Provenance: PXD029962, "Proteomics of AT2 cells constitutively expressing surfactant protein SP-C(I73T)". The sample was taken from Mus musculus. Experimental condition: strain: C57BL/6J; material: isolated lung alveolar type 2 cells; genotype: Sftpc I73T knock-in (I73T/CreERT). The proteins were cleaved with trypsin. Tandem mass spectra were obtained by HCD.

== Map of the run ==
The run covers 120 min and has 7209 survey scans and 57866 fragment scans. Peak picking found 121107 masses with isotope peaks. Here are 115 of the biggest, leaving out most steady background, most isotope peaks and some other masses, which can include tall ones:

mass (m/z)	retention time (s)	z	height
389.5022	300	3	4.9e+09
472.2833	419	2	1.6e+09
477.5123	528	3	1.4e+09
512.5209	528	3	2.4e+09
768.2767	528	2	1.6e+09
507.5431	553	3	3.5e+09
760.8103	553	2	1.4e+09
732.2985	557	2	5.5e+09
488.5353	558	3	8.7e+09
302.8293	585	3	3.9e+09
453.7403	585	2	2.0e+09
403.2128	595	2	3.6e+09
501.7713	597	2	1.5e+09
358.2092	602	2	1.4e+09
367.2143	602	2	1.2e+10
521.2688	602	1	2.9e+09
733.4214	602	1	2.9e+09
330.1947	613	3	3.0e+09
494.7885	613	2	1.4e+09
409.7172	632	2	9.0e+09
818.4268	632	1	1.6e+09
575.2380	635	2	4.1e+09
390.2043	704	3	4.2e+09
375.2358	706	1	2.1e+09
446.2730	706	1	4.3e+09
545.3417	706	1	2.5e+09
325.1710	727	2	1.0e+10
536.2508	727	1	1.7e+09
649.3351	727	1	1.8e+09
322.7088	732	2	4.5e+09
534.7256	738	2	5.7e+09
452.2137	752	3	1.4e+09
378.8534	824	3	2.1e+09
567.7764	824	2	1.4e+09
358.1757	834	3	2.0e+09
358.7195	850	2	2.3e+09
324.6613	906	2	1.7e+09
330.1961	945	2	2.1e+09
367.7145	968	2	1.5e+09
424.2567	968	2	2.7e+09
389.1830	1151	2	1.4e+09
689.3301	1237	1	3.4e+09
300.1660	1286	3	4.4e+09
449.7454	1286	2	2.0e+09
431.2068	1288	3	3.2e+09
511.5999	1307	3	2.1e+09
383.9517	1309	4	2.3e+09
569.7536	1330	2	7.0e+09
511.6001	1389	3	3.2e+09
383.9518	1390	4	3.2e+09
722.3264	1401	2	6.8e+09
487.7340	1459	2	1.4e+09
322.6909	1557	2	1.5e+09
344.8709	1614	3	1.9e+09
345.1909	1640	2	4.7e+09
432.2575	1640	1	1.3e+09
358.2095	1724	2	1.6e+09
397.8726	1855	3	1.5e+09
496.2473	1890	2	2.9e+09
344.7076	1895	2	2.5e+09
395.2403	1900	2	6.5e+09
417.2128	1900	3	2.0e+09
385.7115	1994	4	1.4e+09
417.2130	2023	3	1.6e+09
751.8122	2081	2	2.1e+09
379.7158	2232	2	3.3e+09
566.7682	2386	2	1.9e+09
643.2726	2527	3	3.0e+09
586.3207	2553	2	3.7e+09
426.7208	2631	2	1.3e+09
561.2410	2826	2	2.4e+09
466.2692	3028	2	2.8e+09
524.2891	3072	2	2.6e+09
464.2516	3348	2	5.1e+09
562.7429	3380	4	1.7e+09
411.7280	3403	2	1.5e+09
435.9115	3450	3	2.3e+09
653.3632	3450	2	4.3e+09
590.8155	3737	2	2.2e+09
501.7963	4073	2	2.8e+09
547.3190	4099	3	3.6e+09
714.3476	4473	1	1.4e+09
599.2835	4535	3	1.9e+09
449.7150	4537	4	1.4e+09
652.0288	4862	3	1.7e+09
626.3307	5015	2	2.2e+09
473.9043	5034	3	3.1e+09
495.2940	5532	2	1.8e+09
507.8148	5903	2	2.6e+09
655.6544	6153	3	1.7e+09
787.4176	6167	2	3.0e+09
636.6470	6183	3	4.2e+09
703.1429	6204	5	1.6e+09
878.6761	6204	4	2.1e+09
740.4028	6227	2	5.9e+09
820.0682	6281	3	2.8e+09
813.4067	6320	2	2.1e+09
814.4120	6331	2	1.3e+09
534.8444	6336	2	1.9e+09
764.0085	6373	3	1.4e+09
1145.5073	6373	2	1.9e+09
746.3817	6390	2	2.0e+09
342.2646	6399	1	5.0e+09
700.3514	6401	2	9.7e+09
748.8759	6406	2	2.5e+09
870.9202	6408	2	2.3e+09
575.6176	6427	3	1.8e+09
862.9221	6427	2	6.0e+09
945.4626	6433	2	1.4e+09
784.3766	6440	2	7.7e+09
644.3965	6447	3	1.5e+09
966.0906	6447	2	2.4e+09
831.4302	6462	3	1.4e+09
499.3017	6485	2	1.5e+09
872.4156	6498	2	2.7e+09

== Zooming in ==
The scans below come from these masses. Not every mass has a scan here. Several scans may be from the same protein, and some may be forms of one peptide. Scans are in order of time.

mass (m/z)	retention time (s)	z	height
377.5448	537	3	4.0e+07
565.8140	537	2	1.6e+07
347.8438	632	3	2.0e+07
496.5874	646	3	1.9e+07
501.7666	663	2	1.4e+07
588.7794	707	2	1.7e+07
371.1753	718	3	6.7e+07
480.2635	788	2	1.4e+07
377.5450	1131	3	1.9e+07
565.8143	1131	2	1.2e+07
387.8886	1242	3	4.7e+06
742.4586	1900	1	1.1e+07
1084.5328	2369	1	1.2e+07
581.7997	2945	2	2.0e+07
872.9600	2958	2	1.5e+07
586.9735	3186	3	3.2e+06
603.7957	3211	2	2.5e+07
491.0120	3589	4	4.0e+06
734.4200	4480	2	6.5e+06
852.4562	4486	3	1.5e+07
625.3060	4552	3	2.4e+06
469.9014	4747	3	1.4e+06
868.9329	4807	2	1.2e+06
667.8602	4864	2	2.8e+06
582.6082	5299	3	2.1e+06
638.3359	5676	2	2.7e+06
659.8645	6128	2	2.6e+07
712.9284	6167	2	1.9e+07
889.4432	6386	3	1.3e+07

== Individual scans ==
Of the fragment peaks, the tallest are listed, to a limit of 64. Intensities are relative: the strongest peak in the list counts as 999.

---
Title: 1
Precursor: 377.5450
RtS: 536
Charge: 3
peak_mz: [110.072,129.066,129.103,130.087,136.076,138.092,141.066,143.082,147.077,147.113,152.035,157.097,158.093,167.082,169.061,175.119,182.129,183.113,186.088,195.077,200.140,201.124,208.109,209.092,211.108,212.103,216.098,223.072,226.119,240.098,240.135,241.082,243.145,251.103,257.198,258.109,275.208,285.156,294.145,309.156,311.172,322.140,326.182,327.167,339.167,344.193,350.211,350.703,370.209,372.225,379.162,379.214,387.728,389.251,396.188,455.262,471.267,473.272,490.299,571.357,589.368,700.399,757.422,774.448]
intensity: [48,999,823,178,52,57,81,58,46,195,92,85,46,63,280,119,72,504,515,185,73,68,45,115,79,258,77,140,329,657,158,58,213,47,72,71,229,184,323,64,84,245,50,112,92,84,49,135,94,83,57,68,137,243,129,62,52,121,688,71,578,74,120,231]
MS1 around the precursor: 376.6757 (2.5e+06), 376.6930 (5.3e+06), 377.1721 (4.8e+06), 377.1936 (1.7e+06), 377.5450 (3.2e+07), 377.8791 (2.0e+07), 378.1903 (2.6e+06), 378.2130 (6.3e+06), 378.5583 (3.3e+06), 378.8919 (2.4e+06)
Peak labels: 147.113 [y1 +K], 275.208 [y2 +K], 389.251 [y3 +N], 490.299 [y4 +T], 589.368 [y5 +V], 774.448 [y7 +GQ], 387.728 [y7 2+], 258.109 [b2 +EQ], 129.103 [y1-H2O], 130.087 [y1-NH3], 257.198 [y2-H2O], 372.225 [y3-NH3], 473.272 [y4-NH3], 571.357 [y5-H2O], 700.399 [y6-NH3], 350.211 [y6-H2O 2+], 350.703 [y6-NH3 2+], 757.422 [y7-NH3], 379.214 [y7-NH3 2+], 240.098 [b2-H2O], 241.082 [b2-NH3], 339.167 [b3-H2O], 396.188 [b4-H2O], 285.156 [QVG internal], 326.182 [TNK-H2O internal], 344.193 [TNK internal]
Proposed sequence: EQVGQVTNKK (prob. 99%)

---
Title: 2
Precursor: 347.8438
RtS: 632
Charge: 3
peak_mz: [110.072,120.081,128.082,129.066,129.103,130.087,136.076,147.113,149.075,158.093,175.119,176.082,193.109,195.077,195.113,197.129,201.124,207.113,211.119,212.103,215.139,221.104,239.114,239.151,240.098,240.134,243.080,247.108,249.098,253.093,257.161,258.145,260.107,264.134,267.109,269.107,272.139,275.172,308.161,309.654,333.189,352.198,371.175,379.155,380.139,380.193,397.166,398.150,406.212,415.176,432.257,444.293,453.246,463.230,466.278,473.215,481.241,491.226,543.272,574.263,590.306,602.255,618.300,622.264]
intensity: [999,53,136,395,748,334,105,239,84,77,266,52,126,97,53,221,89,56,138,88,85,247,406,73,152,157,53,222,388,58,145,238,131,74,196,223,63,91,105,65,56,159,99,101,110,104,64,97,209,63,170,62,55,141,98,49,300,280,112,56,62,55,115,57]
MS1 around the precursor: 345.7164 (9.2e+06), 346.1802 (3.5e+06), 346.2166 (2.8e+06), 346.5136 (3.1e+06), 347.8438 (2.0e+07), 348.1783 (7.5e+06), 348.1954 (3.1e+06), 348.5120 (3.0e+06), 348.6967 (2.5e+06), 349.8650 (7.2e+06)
Peak labels: 147.113 [y1 +K], 275.172 [y2 +Q], 406.212 [y3 +M], 543.272 [y4 +H], 272.139 [y4 2+], 129.103 [y1-H2O], 130.087 [y1-NH3], 257.161 [y2-H2O], 258.145 [y2-NH3], 239.114 [b2-H2O], 240.098 [b2-NH3], 352.198 [b3-H2O], 481.241 [b4-H2O], 618.300 [b5-H2O], 309.654 [b5-H2O 2+], 380.139 [EHM-H2O internal], 380.193 [LEH internal], 397.166 [HMQ internal], 398.150 [EHM internal], 110.072 [Imm-H]
Proposed sequence: QQLEHMQK (prob. 99%)

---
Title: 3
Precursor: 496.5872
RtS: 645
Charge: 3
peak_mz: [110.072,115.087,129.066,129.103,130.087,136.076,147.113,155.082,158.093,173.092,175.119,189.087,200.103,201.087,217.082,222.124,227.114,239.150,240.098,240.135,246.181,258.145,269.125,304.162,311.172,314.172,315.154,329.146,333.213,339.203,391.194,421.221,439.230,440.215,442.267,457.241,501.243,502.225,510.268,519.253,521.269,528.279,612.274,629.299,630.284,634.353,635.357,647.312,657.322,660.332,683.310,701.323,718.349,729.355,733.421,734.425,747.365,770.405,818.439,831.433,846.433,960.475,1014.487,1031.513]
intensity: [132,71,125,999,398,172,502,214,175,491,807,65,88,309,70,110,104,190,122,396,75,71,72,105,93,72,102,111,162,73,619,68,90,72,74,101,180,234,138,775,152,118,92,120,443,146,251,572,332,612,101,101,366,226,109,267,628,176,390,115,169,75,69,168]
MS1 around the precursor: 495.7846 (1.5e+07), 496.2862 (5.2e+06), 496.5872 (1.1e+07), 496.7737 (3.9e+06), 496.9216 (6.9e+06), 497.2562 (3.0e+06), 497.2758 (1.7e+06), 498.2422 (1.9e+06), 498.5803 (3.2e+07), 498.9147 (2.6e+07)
Peak labels: 175.119 [y1 +R], 304.162 [y2 +E], 391.194 [y3 +S], 519.253 [y4 +Q], 647.312 [y5 +Q], 718.349 [y6 +A], 831.433 [y7 +L], 960.475 [y8 +E], 1031.513 [y9 +A], 201.087 [b2 +AE], 329.146 [b3 +Q], 457.241 [b4 +K], 528.279 [b5 +A], 657.322 [b6 +E], 770.405 [b7 +L], 421.221 [b8 2+ +A], 158.093 [y1-NH3], 501.243 [y4-H2O], 502.225 [y4-NH3], 629.299 [y5-H2O], 630.284 [y5-NH3], 315.154 [y5-H2O 2+], 701.323 [y6-NH3], 1014.487 [y9-NH3], 439.230 [b4-H2O], 440.215 [b4-NH3], 510.268 [b5-H2O], 173.092 [a2], 189.087 [SE-CO internal], 200.103 [AQ internal], 217.082 [SE internal], 314.172 [AEL internal], 442.267 [KAEL internal]
Proposed sequence: AEQKAELAQQSER (prob. 99%)

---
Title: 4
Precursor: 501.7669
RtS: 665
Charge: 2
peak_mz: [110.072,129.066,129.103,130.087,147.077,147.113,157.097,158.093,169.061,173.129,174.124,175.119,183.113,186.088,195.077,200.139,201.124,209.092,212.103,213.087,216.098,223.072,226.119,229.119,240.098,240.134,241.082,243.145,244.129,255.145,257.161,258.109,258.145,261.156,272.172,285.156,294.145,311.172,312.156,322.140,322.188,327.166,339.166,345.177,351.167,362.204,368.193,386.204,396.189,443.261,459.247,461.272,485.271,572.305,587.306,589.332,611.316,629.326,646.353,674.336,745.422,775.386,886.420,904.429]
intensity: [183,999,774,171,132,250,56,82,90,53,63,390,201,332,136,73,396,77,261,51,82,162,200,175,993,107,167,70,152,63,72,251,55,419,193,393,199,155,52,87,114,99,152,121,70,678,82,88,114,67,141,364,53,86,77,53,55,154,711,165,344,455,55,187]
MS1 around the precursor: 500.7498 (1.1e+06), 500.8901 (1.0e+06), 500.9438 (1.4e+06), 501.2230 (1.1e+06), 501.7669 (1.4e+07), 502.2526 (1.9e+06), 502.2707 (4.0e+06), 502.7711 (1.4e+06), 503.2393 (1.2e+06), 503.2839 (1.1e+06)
Against scan 1, this peptide measures about 128.09 Da lighter. Recurring here: scan 1's b2 and y1. Shifted by that mass: scan 1's y3 to 261.156 (y2 here), y4 to 362.204 (y3 here), y5 to 461.272 (y4 here), y7 to 646.353 (y6 here).
Peak labels: 147.113 [y1 +K], 261.156 [y2 +N], 362.204 [y3 +T], 461.272 [y4 +V], 589.332 [y5 +Q], 646.353 [y6 +G], 745.422 [y7 +V], 258.109 [b2 +EQ], 129.103 [y1-H2O], 130.087 [y1-NH3], 243.145 [y2-H2O], 244.129 [y2-NH3], 345.177 [y3-NH3], 443.261 [y4-H2O], 572.305 [y5-NH3], 629.326 [y6-NH3], 240.098 [b2-H2O], 241.082 [b2-NH3], 339.166 [b3-H2O], 396.189 [b4-H2O], 285.156 [QVG internal], 386.204 [GQVT internal]
Proposed sequence: EQVGQVTNK (prob. 99%)

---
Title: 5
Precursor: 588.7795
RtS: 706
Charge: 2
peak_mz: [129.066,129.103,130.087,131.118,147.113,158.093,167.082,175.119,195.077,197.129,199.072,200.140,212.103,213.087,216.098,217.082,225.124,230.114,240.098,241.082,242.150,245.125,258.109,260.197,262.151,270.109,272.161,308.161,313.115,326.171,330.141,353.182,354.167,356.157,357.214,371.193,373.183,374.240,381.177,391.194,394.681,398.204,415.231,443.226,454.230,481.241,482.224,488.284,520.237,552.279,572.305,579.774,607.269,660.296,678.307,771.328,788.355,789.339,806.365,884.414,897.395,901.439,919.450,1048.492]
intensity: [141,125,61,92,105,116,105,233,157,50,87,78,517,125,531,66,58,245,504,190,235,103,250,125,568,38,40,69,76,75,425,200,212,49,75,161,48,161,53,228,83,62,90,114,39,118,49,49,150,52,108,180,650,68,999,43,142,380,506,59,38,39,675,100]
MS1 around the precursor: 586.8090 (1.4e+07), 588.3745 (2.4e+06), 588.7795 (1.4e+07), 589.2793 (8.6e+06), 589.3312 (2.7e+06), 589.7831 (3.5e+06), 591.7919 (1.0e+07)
Peak labels: 175.119 [y1 +R], 262.151 [y2 +S], 391.194 [y3 +E], 520.237 [y4 +E], 607.269 [y5 +S], 678.307 [y6 +A], 806.365 [y7 +Q], 919.450 [y8 +L], 1048.492 [y9 +E], 258.109 [b2 +QE], 371.193 [b3 +L], 158.093 [y1-NH3], 245.125 [y2-NH3], 373.183 [y3-H2O], 660.296 [y6-H2O], 788.355 [y7-H2O], 789.339 [y7-NH3], 394.681 [y7-H2O 2+], 901.439 [y8-H2O], 240.098 [b2-H2O], 241.082 [b2-NH3], 353.182 [b3-H2O], 354.167 [b3-NH3], 481.241 [b4-H2O], 482.224 [b4-NH3], 552.279 [b5-H2O], 897.395 [b8-H2O], 230.114 [a2], 579.774 [p-H2O 2+], 199.072 [SE-H2O internal], 217.082 [SE internal], 242.150 [LQ internal]
Proposed sequence: QELQASEESR (prob. 99%)

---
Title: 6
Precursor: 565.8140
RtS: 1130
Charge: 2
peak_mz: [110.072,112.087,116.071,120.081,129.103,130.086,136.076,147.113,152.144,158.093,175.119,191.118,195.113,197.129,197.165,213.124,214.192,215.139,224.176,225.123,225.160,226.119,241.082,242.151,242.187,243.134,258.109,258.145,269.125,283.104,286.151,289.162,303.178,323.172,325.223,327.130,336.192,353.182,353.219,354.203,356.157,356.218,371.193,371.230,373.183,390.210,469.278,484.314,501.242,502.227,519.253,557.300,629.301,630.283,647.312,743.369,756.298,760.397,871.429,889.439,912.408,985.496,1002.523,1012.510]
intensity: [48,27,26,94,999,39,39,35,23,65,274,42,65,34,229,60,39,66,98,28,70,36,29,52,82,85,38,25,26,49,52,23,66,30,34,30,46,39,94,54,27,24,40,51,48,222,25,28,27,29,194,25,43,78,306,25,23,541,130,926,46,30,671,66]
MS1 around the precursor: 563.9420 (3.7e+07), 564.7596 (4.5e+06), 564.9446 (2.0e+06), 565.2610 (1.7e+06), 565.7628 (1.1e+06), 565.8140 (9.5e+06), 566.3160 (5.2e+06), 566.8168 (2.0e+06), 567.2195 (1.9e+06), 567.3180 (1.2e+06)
Peak labels: 175.119 [y1 +R], 303.178 [y2 +Q], 390.210 [y3 +S], 519.253 [y4 +E], 647.312 [y5 +Q], 760.397 [y6 +L], 889.439 [y7 +E], 1002.523 [y8 +L], 242.187 [b2 +KL], 371.230 [b3 +E], 484.314 [b4 +L], 158.093 [y1-NH3], 286.151 [y2-NH3], 373.183 [y3-NH3], 501.242 [y4-H2O], 502.227 [y4-NH3], 629.301 [y5-H2O], 630.283 [y5-NH3], 743.369 [y6-NH3], 871.429 [y7-H2O], 985.496 [y8-NH3], 224.176 [b2-H2O], 225.160 [b2-NH3], 353.219 [b3-H2O], 354.203 [b3-NH3], 214.192 [a2], 557.300 [p-NH3 2+], 215.139 [LE-CO internal], 225.123 [LE-H2O internal], 242.151 [LQ internal], 243.134 [LE internal], 258.109 [QE internal], 353.182 [ELQ-H2O internal], 356.218 [LEL internal], 371.193 [ELQ internal], 112.087 [Imm-R-NH3]
Proposed sequence: KLELQESQR (prob. 99%)

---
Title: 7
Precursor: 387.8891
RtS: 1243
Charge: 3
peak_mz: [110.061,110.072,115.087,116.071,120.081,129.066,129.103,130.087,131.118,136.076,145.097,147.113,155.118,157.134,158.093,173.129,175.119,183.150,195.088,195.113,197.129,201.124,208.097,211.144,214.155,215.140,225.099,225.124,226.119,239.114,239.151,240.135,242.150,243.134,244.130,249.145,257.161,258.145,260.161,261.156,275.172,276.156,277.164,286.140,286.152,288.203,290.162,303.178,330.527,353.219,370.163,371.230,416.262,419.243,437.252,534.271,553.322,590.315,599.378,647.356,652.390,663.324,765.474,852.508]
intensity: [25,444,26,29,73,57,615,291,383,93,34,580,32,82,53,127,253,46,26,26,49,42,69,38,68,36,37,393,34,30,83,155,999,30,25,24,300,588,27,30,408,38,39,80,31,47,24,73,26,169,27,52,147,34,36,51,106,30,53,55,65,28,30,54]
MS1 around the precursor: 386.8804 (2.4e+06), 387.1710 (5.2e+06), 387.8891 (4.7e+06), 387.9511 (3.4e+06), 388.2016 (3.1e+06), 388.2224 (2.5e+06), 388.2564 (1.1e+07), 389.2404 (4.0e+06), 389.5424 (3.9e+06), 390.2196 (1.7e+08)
Peak labels: 175.119 [y1 +R], 303.178 [y2 +Q], 416.262 [y3 +L], 553.322 [y4 +H], 277.164 [y4 2+], 652.390 [y5 +V], 765.474 [y6 +L], 852.508 [y7 +S], 330.527 [y8 3+ +H], 158.093 [y1-NH3], 286.152 [y2-NH3], 145.097 [a2], 110.072 [Imm-H]
Proposed sequence: ATHSLVHLQR (prob. 99%)

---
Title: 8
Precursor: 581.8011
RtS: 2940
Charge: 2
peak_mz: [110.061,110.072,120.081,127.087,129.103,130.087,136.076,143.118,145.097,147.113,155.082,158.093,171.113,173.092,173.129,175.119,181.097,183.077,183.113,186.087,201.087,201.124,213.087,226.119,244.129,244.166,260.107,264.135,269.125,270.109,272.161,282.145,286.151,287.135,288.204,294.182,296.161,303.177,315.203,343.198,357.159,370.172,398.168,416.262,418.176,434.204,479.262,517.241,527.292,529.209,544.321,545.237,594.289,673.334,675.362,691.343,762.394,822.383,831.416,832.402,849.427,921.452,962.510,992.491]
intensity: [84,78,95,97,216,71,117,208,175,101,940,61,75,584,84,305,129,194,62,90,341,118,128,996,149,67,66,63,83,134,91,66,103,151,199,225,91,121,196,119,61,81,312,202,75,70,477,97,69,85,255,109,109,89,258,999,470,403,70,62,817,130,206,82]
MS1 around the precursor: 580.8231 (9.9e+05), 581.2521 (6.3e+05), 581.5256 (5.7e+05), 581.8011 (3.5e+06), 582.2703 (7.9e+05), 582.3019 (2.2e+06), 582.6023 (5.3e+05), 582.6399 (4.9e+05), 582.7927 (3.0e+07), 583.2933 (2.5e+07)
Peak labels: 175.119 [y1 +R], 303.177 [y2 +Q], 416.262 [y3 +L], 544.321 [y4 +Q], 675.362 [y5 +M], 762.394 [y6 +S], 849.427 [y7 +S], 962.510 [y8 +L], 201.087 [b2 +EA], 158.093 [y1-NH3], 286.151 [y2-NH3], 527.292 [y4-NH3], 831.416 [y7-H2O], 832.402 [y7-NH3], 183.077 [b2-H2O], 296.161 [b3-H2O], 173.092 [a2], 272.161 [ALS internal]
Proposed sequence: EALSSMQLQR (prob. 99%)

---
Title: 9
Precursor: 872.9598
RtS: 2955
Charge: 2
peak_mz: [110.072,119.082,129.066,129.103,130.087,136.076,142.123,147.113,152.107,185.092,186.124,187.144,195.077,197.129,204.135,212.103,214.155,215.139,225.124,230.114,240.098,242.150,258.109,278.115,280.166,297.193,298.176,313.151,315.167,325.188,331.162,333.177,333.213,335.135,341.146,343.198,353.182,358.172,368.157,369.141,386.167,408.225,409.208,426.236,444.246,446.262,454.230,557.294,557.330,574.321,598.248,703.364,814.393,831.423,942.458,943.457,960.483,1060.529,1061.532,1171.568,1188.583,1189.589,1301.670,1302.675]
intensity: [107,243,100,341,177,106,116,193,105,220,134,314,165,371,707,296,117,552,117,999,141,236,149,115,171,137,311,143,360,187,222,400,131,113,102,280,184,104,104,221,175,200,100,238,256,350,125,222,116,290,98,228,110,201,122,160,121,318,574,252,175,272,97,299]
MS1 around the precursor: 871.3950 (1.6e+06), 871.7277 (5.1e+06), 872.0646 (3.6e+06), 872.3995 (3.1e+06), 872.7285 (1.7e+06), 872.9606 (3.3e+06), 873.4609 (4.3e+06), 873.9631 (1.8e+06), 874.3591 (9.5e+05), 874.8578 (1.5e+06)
Peak labels: 147.113 [y1 +K], 204.135 [y2 +G], 333.177 [y3 +E], 446.262 [y4 +L], 574.321 [y5 +Q], 703.364 [y6 +E], 831.423 [y7 +Q], 1060.529 [y9 +TQ], 1188.583 [y10 +Q], 1301.670 [y11 +L], 215.139 [b2 +LT], 444.246 [b4 +TQ], 557.330 [b5 +L], 129.103 [y1-H2O], 130.087 [y1-NH3], 186.124 [y2-H2O], 315.167 [y3-H2O], 557.294 [y5-NH3], 814.393 [y7-NH3], 942.458 [y8-NH3], 1171.568 [y10-NH3], 197.129 [b2-H2O], 298.176 [b3-H2O], 426.236 [b4-H2O], 187.144 [a2], 212.103 [TQ-H2O internal], 214.155 [QL-CO internal], 230.114 [TQ internal], 240.098 [QE-H2O internal], 242.150 [QL internal], 258.109 [QE internal], 313.151 [TTQ-H2O internal], 325.188 [TQL-H2O internal], 331.162 [TTQ internal], 343.198 [TQL internal], 358.172 [QTQ internal], 368.157 [QQE-H2O internal], 386.167 [QQE internal]
Proposed sequence: LTTQLQTQQEQLEGK (prob. 98%)

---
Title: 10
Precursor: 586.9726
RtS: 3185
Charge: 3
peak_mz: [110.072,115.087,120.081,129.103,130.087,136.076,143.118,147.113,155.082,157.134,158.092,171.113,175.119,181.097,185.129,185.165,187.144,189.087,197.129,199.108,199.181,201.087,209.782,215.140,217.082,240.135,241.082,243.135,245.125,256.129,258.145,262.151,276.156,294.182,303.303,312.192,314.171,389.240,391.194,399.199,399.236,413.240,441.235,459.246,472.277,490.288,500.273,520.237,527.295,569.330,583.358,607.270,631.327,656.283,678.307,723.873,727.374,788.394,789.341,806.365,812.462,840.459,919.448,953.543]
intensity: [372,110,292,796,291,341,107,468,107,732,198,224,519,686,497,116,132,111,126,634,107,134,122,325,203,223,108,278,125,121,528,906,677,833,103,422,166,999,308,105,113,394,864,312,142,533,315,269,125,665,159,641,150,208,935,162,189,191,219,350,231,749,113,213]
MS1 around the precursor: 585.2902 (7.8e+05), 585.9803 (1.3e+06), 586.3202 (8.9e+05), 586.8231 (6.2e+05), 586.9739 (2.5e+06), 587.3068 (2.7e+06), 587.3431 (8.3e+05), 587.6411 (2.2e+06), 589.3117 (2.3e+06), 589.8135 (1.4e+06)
Relative to scan 5, the neutral mass is about 582.35 Da heavier. Shared peaks include that scan's y1, y2, y3, y4, y5, y6, y7 and y8. Moved by the same mass: that scan's b2 to 840.459 (b7 here), b3 to 953.543 (b8 here).
Peak labels: 175.119 [y1 +R], 262.151 [y2 +S], 391.194 [y3 +E], 520.237 [y4 +E], 607.270 [y5 +S], 678.307 [y6 +A], 806.365 [y7 +Q], 919.448 [y8 +L], 185.129 [b2 +LA], 314.171 [b3 +E], 583.358 [b5 +LR], 840.459 [b7 +QE], 953.543 [b8 +L], 158.092 [y1-NH3], 245.125 [y2-NH3], 789.341 [y7-NH3], 157.134 [a2], 812.462 [a7], 399.236 [ELR internal], 527.295 [ELRQ internal]
Proposed sequence: LAELRQELQASEESR (prob. 99%)

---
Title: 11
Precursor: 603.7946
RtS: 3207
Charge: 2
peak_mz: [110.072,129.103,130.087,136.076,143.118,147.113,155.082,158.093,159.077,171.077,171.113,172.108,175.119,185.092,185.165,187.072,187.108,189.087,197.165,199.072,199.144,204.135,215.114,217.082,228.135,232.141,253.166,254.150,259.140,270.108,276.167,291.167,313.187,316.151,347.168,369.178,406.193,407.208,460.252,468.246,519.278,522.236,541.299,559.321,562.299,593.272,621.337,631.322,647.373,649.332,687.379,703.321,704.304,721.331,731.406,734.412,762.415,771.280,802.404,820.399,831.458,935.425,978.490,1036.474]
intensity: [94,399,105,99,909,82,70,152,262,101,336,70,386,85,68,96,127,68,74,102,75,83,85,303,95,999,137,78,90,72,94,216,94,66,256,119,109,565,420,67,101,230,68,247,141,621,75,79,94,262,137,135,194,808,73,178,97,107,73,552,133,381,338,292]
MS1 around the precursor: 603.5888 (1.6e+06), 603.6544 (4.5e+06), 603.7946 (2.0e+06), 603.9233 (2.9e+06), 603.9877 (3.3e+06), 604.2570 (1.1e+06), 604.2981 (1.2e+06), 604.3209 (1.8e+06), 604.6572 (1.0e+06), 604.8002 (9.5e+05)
Peak labels: 175.119 [y1 +R], 276.167 [y2 +T], 407.208 [y3 +M], 522.236 [y4 +D], 593.272 [y5 +A], 721.331 [y6 +Q], 820.399 [y7 +V], 935.425 [y8 +D], 1036.474 [y9 +T], 171.113 [b2 +GL], 158.093 [y1-NH3], 259.140 [y2-NH3], 703.321 [y6-H2O], 704.304 [y6-NH3], 254.150 [b3-H2O], 369.178 [b4-H2O], 468.246 [b5-H2O], 143.118 [a2], 159.077 [AD-CO internal], 187.072 [AD internal], 189.087 [TD-CO internal], 199.072 [TD-H2O internal], 217.082 [TD internal], 228.135 [VQ internal], 316.151 [TDV internal]
Proposed sequence: GLTDVQADMTR (prob. 99%)

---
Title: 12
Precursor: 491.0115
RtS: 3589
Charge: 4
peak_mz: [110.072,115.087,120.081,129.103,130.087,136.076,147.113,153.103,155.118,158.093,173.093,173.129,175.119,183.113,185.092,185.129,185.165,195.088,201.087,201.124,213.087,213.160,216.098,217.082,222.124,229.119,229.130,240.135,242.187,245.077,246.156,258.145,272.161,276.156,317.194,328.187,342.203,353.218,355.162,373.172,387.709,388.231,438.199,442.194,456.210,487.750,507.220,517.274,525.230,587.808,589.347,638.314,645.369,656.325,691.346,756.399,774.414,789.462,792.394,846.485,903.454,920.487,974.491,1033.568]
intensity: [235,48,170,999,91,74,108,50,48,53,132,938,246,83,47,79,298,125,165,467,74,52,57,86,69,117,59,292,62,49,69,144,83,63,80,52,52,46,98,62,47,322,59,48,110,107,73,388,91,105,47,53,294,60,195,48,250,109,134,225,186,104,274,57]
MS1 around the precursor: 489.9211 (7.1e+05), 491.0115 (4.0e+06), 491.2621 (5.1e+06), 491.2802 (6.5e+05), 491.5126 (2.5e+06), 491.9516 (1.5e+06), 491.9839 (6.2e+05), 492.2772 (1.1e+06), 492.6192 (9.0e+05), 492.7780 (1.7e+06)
Peak labels: 175.119 [y1 +R], 246.156 [y2 +A], 317.194 [y3 +A], 388.231 [y4 +A], 517.274 [y5 +E], 645.369 [y6 +K], 774.414 [y7 +E], 387.709 [y7 2+], 903.454 [y8 +E], 974.491 [y9 +A], 487.750 [y9 2+], 587.808 [y11 2+ +SL], 258.145 [b2 +EK], 373.172 [b3 +D], 158.093 [y1-NH3], 229.130 [y2-NH3], 756.399 [y7-H2O], 240.135 [b2-H2O], 355.162 [b3-H2O], 456.210 [b4-H2O], 656.325 [b6-H2O], 272.161 [SLA internal]
Proposed sequence: EKDTLSLSLAEEKEAAAR (prob. 99%)
Probably mixed in: LVEVIKTPMTSQK (3+), giving 147.113 [y1], 213.160 [b2], 342.203 [b3], 691.346 [y6], 792.394 [y7], 920.487 [y8], 1033.568 [y9]

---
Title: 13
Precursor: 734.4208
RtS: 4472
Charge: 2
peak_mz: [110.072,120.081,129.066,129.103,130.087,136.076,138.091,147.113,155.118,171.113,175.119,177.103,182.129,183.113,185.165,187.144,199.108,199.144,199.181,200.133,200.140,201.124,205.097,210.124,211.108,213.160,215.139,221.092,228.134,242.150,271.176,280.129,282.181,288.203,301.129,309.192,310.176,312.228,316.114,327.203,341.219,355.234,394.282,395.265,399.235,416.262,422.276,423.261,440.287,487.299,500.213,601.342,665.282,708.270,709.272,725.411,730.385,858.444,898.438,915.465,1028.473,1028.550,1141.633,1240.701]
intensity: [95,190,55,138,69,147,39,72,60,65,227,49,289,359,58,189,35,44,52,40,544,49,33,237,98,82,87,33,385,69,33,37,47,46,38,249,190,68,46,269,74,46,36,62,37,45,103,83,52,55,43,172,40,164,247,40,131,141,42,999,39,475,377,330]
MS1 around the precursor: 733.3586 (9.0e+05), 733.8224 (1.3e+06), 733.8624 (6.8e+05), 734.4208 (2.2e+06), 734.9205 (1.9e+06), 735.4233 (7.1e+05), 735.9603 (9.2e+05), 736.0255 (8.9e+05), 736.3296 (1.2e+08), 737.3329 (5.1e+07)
Peak labels: 175.119 [y1 +R], 288.203 [y2 +L], 416.262 [y3 +Q], 487.299 [y4 +A], 601.342 [y5 +N], 730.385 [y6 +E], 858.444 [y7 +Q], 915.465 [y8 +G], 1028.550 [y9 +L], 1141.633 [y10 +L], 1240.701 [y11 +V], 228.134 [b2 +QV], 327.203 [b3 +V], 440.287 [b4 +L], 271.176 [y2-NH3], 399.235 [y3-NH3], 898.438 [y8-NH3], 210.124 [b2-H2O], 211.108 [b2-NH3], 309.192 [b3-H2O], 310.176 [b3-NH3], 422.276 [b4-H2O], 423.261 [b4-NH3], 200.140 [a2], 725.411 [p-H2O 2+], 171.113 [LG internal], 185.165 [VL-CO internal], 199.144 [VV internal], 213.160 [VL internal], 242.150 [QL internal], 312.228 [VVL internal]
Proposed sequence: QVVLLGQENAQLR (prob. 99%)

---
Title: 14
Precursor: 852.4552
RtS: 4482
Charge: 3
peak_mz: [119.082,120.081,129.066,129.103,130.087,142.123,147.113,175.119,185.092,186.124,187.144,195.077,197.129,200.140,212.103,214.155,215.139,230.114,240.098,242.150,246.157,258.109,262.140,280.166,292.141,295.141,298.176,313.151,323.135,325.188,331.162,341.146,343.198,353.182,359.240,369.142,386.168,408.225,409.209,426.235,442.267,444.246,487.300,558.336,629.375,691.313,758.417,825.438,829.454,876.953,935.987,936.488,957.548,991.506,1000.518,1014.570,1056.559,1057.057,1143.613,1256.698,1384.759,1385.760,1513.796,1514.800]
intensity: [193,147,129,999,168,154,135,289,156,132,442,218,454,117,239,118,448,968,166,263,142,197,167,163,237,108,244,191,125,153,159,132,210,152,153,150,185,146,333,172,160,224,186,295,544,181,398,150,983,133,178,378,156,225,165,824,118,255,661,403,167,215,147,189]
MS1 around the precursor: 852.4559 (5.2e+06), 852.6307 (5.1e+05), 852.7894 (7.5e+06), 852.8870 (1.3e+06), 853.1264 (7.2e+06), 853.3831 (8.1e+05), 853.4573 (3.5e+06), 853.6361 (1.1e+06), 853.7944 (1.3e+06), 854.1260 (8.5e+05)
Against scan 9, the neutral mass is about 810.44 Da heavier. Shared peaks include scan 9's b2 and b4. Shifted by that mass: scan 9's y1 to 957.548 (y9 here), y2 to 1014.570 (y10 here), y3 to 1143.613 (y11 here), y4 to 1256.698 (y12 here), y5 to 1384.759 (y13 here).
Peak labels: 175.119 [y1 +R], 246.157 [y2 +A], 359.240 [y3 +L], 487.300 [y4 +Q], 558.336 [y5 +A], 629.375 [y6 +A], 758.417 [y7 +E], 829.454 [y8 +A], 957.548 [y9 +K], 1014.570 [y10 +G], 1143.613 [y11 +E], 1256.698 [y12 +L], 1384.759 [y13 +Q], 1513.796 [y14 +E], 935.987 [y17 2+ +TQQ], 1056.559 [y19 2+ +LQ], 215.139 [b2 +LT], 444.246 [b4 +TQ], 876.953 [y16-NH3 2+], 991.506 [y18-NH3 2+], 197.129 [b2-H2O], 298.176 [b3-H2O], 426.235 [b4-H2O], 187.144 [a2], 186.124 [GK internal], 200.140 [KA internal], 212.103 [TQ-H2O internal], 214.155 [QL-CO internal], 230.114 [TQ internal], 240.098 [QE-H2O internal], 242.150 [QL internal], 258.109 [QE internal], 313.151 [TTQ-H2O internal], 325.188 [TQL-H2O internal], 331.162 [TTQ internal], 343.198 [TQL internal], 386.168 [QQE internal], 936.488 [y17 2+ M+1], 1057.057 [y19 2+ M+1], 1385.760 [y13 M+1], 1514.800 [y14 M+1]
Proposed sequence: LTTQLQTQQEQLEGKAEAAQLAR (prob. 99%)

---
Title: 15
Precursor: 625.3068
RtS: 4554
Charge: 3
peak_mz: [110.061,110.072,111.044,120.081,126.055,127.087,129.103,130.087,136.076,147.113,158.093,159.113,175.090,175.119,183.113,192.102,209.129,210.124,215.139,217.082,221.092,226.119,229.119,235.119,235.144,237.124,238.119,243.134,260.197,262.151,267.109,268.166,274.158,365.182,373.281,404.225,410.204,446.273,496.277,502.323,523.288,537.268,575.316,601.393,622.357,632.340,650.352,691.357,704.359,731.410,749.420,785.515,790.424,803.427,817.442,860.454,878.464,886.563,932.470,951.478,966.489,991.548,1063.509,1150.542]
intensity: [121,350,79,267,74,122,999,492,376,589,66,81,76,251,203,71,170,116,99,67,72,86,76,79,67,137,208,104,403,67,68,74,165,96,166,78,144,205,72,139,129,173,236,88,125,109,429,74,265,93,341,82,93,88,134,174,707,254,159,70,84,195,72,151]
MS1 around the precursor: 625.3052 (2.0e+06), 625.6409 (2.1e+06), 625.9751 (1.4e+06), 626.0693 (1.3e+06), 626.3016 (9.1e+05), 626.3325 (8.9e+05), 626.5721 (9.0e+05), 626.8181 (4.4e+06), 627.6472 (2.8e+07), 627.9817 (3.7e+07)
Peak labels: 175.119 [y1 +R], 262.151 [y2 +S], 446.273 [y4 +AL], 575.316 [y5 +E], 704.359 [y6 +E], 817.442 [y7 +L], 932.470 [y8 +D], 1063.509 [y9 +M], 1150.542 [y10 +S], 158.093 [y1-NH3], 110.072 [Imm-H]
Proposed sequence: KSELEHSMDLEEALSR (prob. 99%)

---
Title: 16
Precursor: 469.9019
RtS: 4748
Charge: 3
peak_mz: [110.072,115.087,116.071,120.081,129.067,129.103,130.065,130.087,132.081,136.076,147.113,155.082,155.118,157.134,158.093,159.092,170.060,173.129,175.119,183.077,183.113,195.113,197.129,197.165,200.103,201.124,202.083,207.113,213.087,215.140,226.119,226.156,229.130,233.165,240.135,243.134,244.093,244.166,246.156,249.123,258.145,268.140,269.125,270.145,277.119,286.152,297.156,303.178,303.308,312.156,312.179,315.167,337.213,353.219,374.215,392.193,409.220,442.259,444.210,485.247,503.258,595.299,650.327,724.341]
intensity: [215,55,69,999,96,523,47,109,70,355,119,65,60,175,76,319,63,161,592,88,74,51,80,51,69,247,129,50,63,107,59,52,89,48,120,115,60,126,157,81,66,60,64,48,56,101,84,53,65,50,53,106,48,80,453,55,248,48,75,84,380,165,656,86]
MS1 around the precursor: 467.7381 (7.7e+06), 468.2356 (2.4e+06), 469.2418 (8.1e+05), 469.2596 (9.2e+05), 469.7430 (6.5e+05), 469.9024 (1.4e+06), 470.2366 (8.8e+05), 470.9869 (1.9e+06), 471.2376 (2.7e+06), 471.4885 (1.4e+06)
Peak labels: 175.119 [y1 +R], 303.178 [y2 +Q], 374.215 [y3 +A], 503.258 [y4 +E], 650.327 [y5 +F], 202.083 [b2 +NS], 315.167 [b3 +L], 444.210 [b4 +E], 158.093 [y1-NH3], 286.152 [y2-NH3], 485.247 [y4-H2O], 595.299 [y10-NH3 2+], 297.156 [b3-H2O], 173.129 [SL-CO internal], 183.113 [SL-H2O internal], 200.103 [AQ internal], 201.124 [SL internal], 215.140 [LE-CO internal], 243.134 [LE internal], 244.093 [EN internal], 249.123 [FE-CO internal], 277.119 [FE internal], 120.081 [Imm-F]
Proposed sequence: NSLENSLFEAQR (prob. 99%)

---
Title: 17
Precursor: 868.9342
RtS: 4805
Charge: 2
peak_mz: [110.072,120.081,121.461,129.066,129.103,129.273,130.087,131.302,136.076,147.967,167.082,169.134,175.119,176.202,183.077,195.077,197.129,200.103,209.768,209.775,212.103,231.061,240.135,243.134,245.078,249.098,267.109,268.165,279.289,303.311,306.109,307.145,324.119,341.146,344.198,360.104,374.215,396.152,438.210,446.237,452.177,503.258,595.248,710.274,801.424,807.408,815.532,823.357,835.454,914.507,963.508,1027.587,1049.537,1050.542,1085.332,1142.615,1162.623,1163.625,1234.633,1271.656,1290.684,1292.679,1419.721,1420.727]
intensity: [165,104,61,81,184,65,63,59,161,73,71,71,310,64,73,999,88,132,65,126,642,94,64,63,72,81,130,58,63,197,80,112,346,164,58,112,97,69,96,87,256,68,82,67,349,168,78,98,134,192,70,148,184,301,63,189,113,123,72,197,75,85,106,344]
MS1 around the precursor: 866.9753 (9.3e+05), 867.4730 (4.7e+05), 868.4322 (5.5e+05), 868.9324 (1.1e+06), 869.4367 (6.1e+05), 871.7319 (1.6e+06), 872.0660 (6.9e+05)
Peak labels: 175.119 [y1 +R], 374.215 [y3 +AQ], 503.258 [y4 +E], 801.424 [y7 +GQL], 914.507 [y8 +L], 1027.587 [y9 +L], 1142.615 [y10 +D], 1271.656 [y11 +E], 200.103 [b2 +AQ], 595.248 [b5 +EHE], 710.274 [b6 +D], 823.357 [b7 +L], 183.077 [b2-NH3], 396.152 [EHE internal], 110.072 [Imm-H]
Proposed sequence: AQEHEDLLGQLEAQR (prob. 99%)

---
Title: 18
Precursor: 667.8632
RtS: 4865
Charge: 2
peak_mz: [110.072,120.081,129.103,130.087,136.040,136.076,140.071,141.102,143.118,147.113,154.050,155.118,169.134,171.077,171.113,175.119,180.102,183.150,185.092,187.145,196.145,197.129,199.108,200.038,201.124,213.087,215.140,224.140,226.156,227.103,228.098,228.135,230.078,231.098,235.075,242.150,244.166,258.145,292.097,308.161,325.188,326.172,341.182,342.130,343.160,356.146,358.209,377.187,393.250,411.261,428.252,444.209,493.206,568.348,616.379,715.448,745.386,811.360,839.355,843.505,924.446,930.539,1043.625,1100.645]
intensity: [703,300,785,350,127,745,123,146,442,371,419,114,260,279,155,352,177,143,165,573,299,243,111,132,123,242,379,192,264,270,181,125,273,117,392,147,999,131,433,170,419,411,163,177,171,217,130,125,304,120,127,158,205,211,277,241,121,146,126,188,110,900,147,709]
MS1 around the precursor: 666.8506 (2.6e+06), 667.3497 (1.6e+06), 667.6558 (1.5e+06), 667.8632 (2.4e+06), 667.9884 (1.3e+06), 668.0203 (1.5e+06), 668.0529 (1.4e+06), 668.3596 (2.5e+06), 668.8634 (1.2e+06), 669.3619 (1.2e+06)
Peak labels: 175.119 [y1 +R], 616.379 [y5], 715.448 [y6 +V], 843.505 [y7 +Q], 930.539 [y8 +S], 1043.625 [y9 +L], 1100.645 [y10 +G], 235.075 [b2 +SM[Oxidation]], 292.097 [b3 +G], 171.077 [b2-CH4SO], 228.098 [b3-CH4SO], 341.182 [b4-CH4SO], 258.145 [GLS internal], 428.252 [LSQV internal]
Proposed sequence: SM[Oxidation]GLSQVNTLLR (prob. 99%)

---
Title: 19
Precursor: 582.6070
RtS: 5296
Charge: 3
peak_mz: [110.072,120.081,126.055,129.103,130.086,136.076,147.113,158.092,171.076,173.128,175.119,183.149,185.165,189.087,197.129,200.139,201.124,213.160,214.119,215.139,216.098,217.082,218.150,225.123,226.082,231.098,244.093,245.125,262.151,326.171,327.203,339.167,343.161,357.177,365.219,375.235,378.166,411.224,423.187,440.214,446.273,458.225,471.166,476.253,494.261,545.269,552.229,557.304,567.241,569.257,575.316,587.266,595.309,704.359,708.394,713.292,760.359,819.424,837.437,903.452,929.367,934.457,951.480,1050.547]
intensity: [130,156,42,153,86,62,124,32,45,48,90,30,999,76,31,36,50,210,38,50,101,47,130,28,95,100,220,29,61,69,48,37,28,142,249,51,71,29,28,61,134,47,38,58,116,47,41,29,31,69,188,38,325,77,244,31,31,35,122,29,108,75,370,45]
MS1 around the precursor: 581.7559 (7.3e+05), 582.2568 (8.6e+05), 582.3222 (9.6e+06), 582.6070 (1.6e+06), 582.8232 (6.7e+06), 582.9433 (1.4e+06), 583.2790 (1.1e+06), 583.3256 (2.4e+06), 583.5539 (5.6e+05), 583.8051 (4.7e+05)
Relative to scan 15, this peptide measures about 128.10 Da lighter. The peaks in common include scan 15's y1, y2, y4, y5 and y6.
Peak labels: 175.119 [y1 +R], 262.151 [y2 +S], 375.235 [y3 +L], 446.273 [y4 +A], 575.316 [y5 +E], 704.359 [y6 +E], 217.082 [b2 +SE], 929.367 [b8], 158.092 [y1-NH3], 245.125 [y2-NH3], 557.304 [y5-H2O], 458.225 [y8-NH3 2+], 189.087 [a2], 110.072 [Imm-H]
Proposed sequence: SELEHSMDLEEALSR (prob. 99%)

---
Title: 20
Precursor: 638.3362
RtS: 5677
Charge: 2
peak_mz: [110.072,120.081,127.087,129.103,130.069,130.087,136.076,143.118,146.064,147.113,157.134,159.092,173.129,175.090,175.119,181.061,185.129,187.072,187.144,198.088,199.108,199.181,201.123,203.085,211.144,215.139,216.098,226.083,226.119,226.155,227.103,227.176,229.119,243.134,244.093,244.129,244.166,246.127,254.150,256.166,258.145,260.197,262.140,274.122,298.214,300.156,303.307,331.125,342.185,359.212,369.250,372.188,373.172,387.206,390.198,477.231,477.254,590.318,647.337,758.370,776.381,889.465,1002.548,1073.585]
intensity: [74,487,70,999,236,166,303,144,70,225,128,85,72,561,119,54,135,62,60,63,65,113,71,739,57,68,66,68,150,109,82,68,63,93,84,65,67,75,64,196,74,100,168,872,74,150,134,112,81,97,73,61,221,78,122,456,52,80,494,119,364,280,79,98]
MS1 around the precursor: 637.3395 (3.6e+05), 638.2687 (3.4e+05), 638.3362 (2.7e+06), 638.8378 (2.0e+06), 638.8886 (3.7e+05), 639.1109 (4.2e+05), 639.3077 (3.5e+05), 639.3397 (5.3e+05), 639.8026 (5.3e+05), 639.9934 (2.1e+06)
Peak labels: 147.113 [y1 +K], 262.140 [y2 +D], 390.198 [y3 +Q], 477.231 [y4 +S], 590.318 [y5 +L], 647.337 [y6 +G], 776.381 [y7 +E], 889.465 [y8 +L], 1002.548 [y9 +L], 1073.585 [y10 +A], 203.085 [b2 +MA], 274.122 [b3 +A], 387.206 [b4 +L], 129.103 [y1-H2O], 130.087 [y1-NH3], 244.129 [y2-H2O], 372.188 [y3-H2O], 373.172 [y3-NH3], 758.370 [y7-H2O], 175.090 [a2], 246.127 [a3], 359.212 [a4], 157.134 [AL-CO internal], 173.129 [LS-CO internal], 185.129 [AL internal], 187.072 [EG internal], 198.088 [SQ-H2O internal], 199.181 [LL-CO internal], 201.123 [LS internal], 215.139 [LE-CO internal], 216.098 [SQ internal], 227.176 [LL internal], 243.134 [LE internal], 244.093 [QD internal], 256.166 [AAL internal], 258.145 [GLS internal], 298.214 [ALL internal], 300.156 [LEG internal], 331.125 [SQD internal], 369.250 [AALL internal]
Proposed sequence: MAALLEGLSQDK (prob. 99%)

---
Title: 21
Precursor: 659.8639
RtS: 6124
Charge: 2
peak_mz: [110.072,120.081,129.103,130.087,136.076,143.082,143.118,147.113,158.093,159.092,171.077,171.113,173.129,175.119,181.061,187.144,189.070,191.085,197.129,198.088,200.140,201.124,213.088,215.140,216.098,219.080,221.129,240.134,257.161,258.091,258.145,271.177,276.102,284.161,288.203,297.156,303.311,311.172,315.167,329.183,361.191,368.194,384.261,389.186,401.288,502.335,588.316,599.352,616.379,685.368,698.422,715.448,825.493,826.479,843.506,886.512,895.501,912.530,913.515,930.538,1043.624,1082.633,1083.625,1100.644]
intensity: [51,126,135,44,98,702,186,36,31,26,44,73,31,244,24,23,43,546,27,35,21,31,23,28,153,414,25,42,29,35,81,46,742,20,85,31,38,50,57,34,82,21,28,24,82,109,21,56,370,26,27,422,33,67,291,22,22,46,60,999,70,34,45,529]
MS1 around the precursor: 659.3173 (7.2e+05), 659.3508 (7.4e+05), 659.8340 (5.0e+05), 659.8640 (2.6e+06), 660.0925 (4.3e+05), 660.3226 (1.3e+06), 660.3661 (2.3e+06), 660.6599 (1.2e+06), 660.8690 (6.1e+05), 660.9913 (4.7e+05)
Compared with scan 18, the neutral mass is about 16.00 Da lighter. The peaks in common include scan 18's y1, y5, y6, y7, y8, y9 and y10. Shifted by that mass: that scan's b2 to 219.080, b3 to 276.102.
Peak labels: 175.119 [y1 +R], 288.203 [y2 +L], 401.288 [y3 +L], 502.335 [y4 +T], 616.379 [y5 +N], 715.448 [y6 +V], 843.506 [y7 +Q], 930.538 [y8 +S], 1043.624 [y9 +L], 1100.644 [y10 +G], 219.080 [b2 +SM], 276.102 [b3 +G], 389.186 [b4 +L], 158.093 [y1-NH3], 271.177 [y2-NH3], 384.261 [y3-NH3], 599.352 [y5-NH3], 698.422 [y6-NH3], 825.493 [y7-H2O], 826.479 [y7-NH3], 912.530 [y8-H2O], 913.515 [y8-NH3], 1082.633 [y10-H2O], 1083.625 [y10-NH3], 258.091 [b3-H2O], 191.085 [a2], 361.191 [a4], 143.118 [GL-CO internal], 171.113 [GL internal], 173.129 [LS-CO internal], 187.144 [TL-CO internal], 189.070 [MG internal], 197.129 [TL-H2O internal], 198.088 [SQ-H2O internal], 201.124 [LS internal], 215.140 [TL internal], 216.098 [SQ internal], 240.134 [GLS-H2O internal], 258.145 [GLS internal], 297.156 [SQV-H2O internal], 311.172 [LSQ-H2O internal], 315.167 [SQV internal], 329.183 [LSQ internal]
Proposed sequence: SMGLSQVNTLLR (prob. 99%)

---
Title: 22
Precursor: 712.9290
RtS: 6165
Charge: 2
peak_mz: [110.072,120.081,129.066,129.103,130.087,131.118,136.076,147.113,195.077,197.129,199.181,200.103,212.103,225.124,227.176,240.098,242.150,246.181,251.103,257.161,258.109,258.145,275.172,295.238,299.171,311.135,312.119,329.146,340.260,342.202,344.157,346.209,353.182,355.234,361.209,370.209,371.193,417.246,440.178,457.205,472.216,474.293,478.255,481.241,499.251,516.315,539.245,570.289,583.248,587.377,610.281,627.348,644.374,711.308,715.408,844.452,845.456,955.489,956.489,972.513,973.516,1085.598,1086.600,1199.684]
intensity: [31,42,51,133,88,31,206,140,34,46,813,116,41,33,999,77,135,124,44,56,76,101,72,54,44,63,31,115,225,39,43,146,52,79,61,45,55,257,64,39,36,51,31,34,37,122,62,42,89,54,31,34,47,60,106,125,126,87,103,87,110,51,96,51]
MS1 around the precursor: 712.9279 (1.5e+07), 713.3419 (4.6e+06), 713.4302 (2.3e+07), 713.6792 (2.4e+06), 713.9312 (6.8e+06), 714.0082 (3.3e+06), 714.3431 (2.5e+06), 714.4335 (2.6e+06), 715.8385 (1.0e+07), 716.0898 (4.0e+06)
Peak labels: 147.113 [y1 +K], 275.172 [y2 +Q], 346.209 [y3 +A], 417.246 [y4 +A], 516.315 [y5 +V], 644.374 [y6 +Q], 715.408 [y7 +A], 844.452 [y8 +E], 972.513 [y9 +Q], 1085.598 [y10 +L], 227.176 [b2 +LL], 340.260 [b3 +L], 129.103 [y1-H2O], 130.087 [y1-NH3], 257.161 [y2-H2O], 258.145 [y2-NH3], 627.348 [y6-NH3], 955.489 [y9-NH3], 199.181 [a2], 200.103 [AQ internal], 240.098 [QE-H2O internal], 242.150 [LQ internal], 258.109 [QE internal], 299.171 [AQV internal], 311.135 [QEA-H2O internal], 329.146 [QEA internal], 353.182 [LQE-H2O internal], 355.234 [LLQ internal], 370.209 [AQVA internal], 371.193 [LQE internal], 457.205 [QEAQ internal], 845.456 [y8 M+1], 956.489 [y9-NH3 M+1]
Proposed sequence: LLLLQEAQVAAQK (prob. 99%)

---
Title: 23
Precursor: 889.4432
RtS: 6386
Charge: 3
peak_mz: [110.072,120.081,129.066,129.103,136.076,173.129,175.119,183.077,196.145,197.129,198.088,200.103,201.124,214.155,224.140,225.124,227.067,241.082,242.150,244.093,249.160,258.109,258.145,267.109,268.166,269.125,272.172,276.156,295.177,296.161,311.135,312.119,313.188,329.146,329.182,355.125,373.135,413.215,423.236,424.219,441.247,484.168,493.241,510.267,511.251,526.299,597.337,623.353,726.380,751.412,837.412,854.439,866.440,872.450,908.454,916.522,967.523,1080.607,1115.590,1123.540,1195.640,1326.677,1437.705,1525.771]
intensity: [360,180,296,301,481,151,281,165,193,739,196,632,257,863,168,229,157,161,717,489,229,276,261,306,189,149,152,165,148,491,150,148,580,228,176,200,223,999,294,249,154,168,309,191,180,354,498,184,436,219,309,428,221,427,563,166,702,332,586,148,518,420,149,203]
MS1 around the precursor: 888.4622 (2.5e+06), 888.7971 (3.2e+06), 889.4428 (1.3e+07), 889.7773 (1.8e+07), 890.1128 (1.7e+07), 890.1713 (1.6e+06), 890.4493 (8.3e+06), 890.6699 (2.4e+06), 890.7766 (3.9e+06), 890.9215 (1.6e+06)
Peak labels: 276.156 [y2 +EK], 413.215 [y3 +H], 526.299 [y4 +L], 597.337 [y5 +A], 726.380 [y6 +E], 854.439 [y7 +Q], 967.523 [y8 +L], 1080.607 [y9 +I], 1195.640 [y10 +D], 1326.677 [y11 +M], 1525.771 [y13 +AQ], 242.150 [b2 +QL], 313.188 [b3 +A], 441.247 [b4 +Q], 129.103 [y1-H2O], 258.145 [y2-H2O], 837.412 [y7-NH3], 1437.705 [y12-NH3], 224.140 [b2-H2O], 225.124 [b2-NH3], 295.177 [b3-H2O], 296.161 [b3-NH3], 423.236 [b4-H2O], 424.219 [b4-NH3], 510.267 [b5-H2O], 511.251 [b5-NH3], 623.353 [b6-H2O], 751.412 [b7-H2O], 866.440 [b8-H2O], 1123.540 [b10-H2O], 214.155 [a2], 173.129 [SL-CO internal], 200.103 [AQ internal], 201.124 [SL internal], 244.093 [QD internal], 258.109 [QE internal], 267.109 [HE internal], 311.135 [QEA-H2O internal], 329.146 [QEA internal], 329.182 [QSL internal], 355.125 [DQE-H2O internal], 373.135 [DQE internal], 110.072 [Imm-H]
Proposed sequence: QLAQSLQDQEAQMDILQEALHEK (prob. 99%)

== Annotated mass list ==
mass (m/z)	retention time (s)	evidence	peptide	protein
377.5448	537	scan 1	EQVGQVTNKK	Crocc2
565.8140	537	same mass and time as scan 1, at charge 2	EQVGQVTNKK	Crocc2
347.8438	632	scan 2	QQLEHMQK	Crocc2
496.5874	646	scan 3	AEQKAELAQQSER	Crocc2
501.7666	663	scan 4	EQVGQVTNK	Crocc2
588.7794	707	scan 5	QELQASEESR	Crocc2
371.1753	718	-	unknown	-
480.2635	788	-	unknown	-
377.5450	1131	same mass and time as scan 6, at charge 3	KLELQESQR	Crocc2
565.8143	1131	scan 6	KLELQESQR	Crocc2
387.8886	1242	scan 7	ATHSLVHLQR	Crocc2
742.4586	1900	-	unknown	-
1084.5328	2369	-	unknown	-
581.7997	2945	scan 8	EALSSMQLQR	Crocc2
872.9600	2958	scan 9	LTTQLQTQQEQLEGK	Crocc2
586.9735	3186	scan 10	LAELRQELQASEESR	Crocc2
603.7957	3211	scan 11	GLTDVQADMTR	Crocc2
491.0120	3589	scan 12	EKDTLSLSLAEEKEAAAR	Crocc2
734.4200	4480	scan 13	QVVLLGQENAQLR	Crocc2
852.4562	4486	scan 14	LTTQLQTQQEQLEGKAEAAQLAR	Crocc2
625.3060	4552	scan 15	KSELEHSMDLEEALSR	Crocc2
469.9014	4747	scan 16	NSLENSLFEAQR	Crocc2
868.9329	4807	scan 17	AQEHEDLLGQLEAQR	Crocc2
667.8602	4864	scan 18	SM[Oxidation]GLSQVNTLLR	Crocc2
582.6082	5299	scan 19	SELEHSMDLEEALSR	Crocc2
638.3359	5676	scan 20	MAALLEGLSQDK	Crocc2
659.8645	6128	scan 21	SMGLSQVNTLLR	Crocc2
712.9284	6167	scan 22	LLLLQEAQVAAQK	Crocc2
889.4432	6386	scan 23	QLAQSLQDQEAQMDILQEALHEK	Crocc2

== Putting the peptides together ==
- Scans 1, 2, 3, 4, 5, 6, 7, 8, 9, 10, 11, 12, 13, 14, 15, 16, 17, 18, 19, 20, 21, 22 and 23: 22 peptides of Ciliary rootlet coiled-coil protein 2 (Crocc2, F6XLV1). These scans cover residues 140-155, 163-182, 194-212, 245-255, 479-493, 549-561, 592-601, 646-657, 726-748, 754-776, 812-846, 906-923, 1067-1081 and 1137-1149 of its 1638 residues.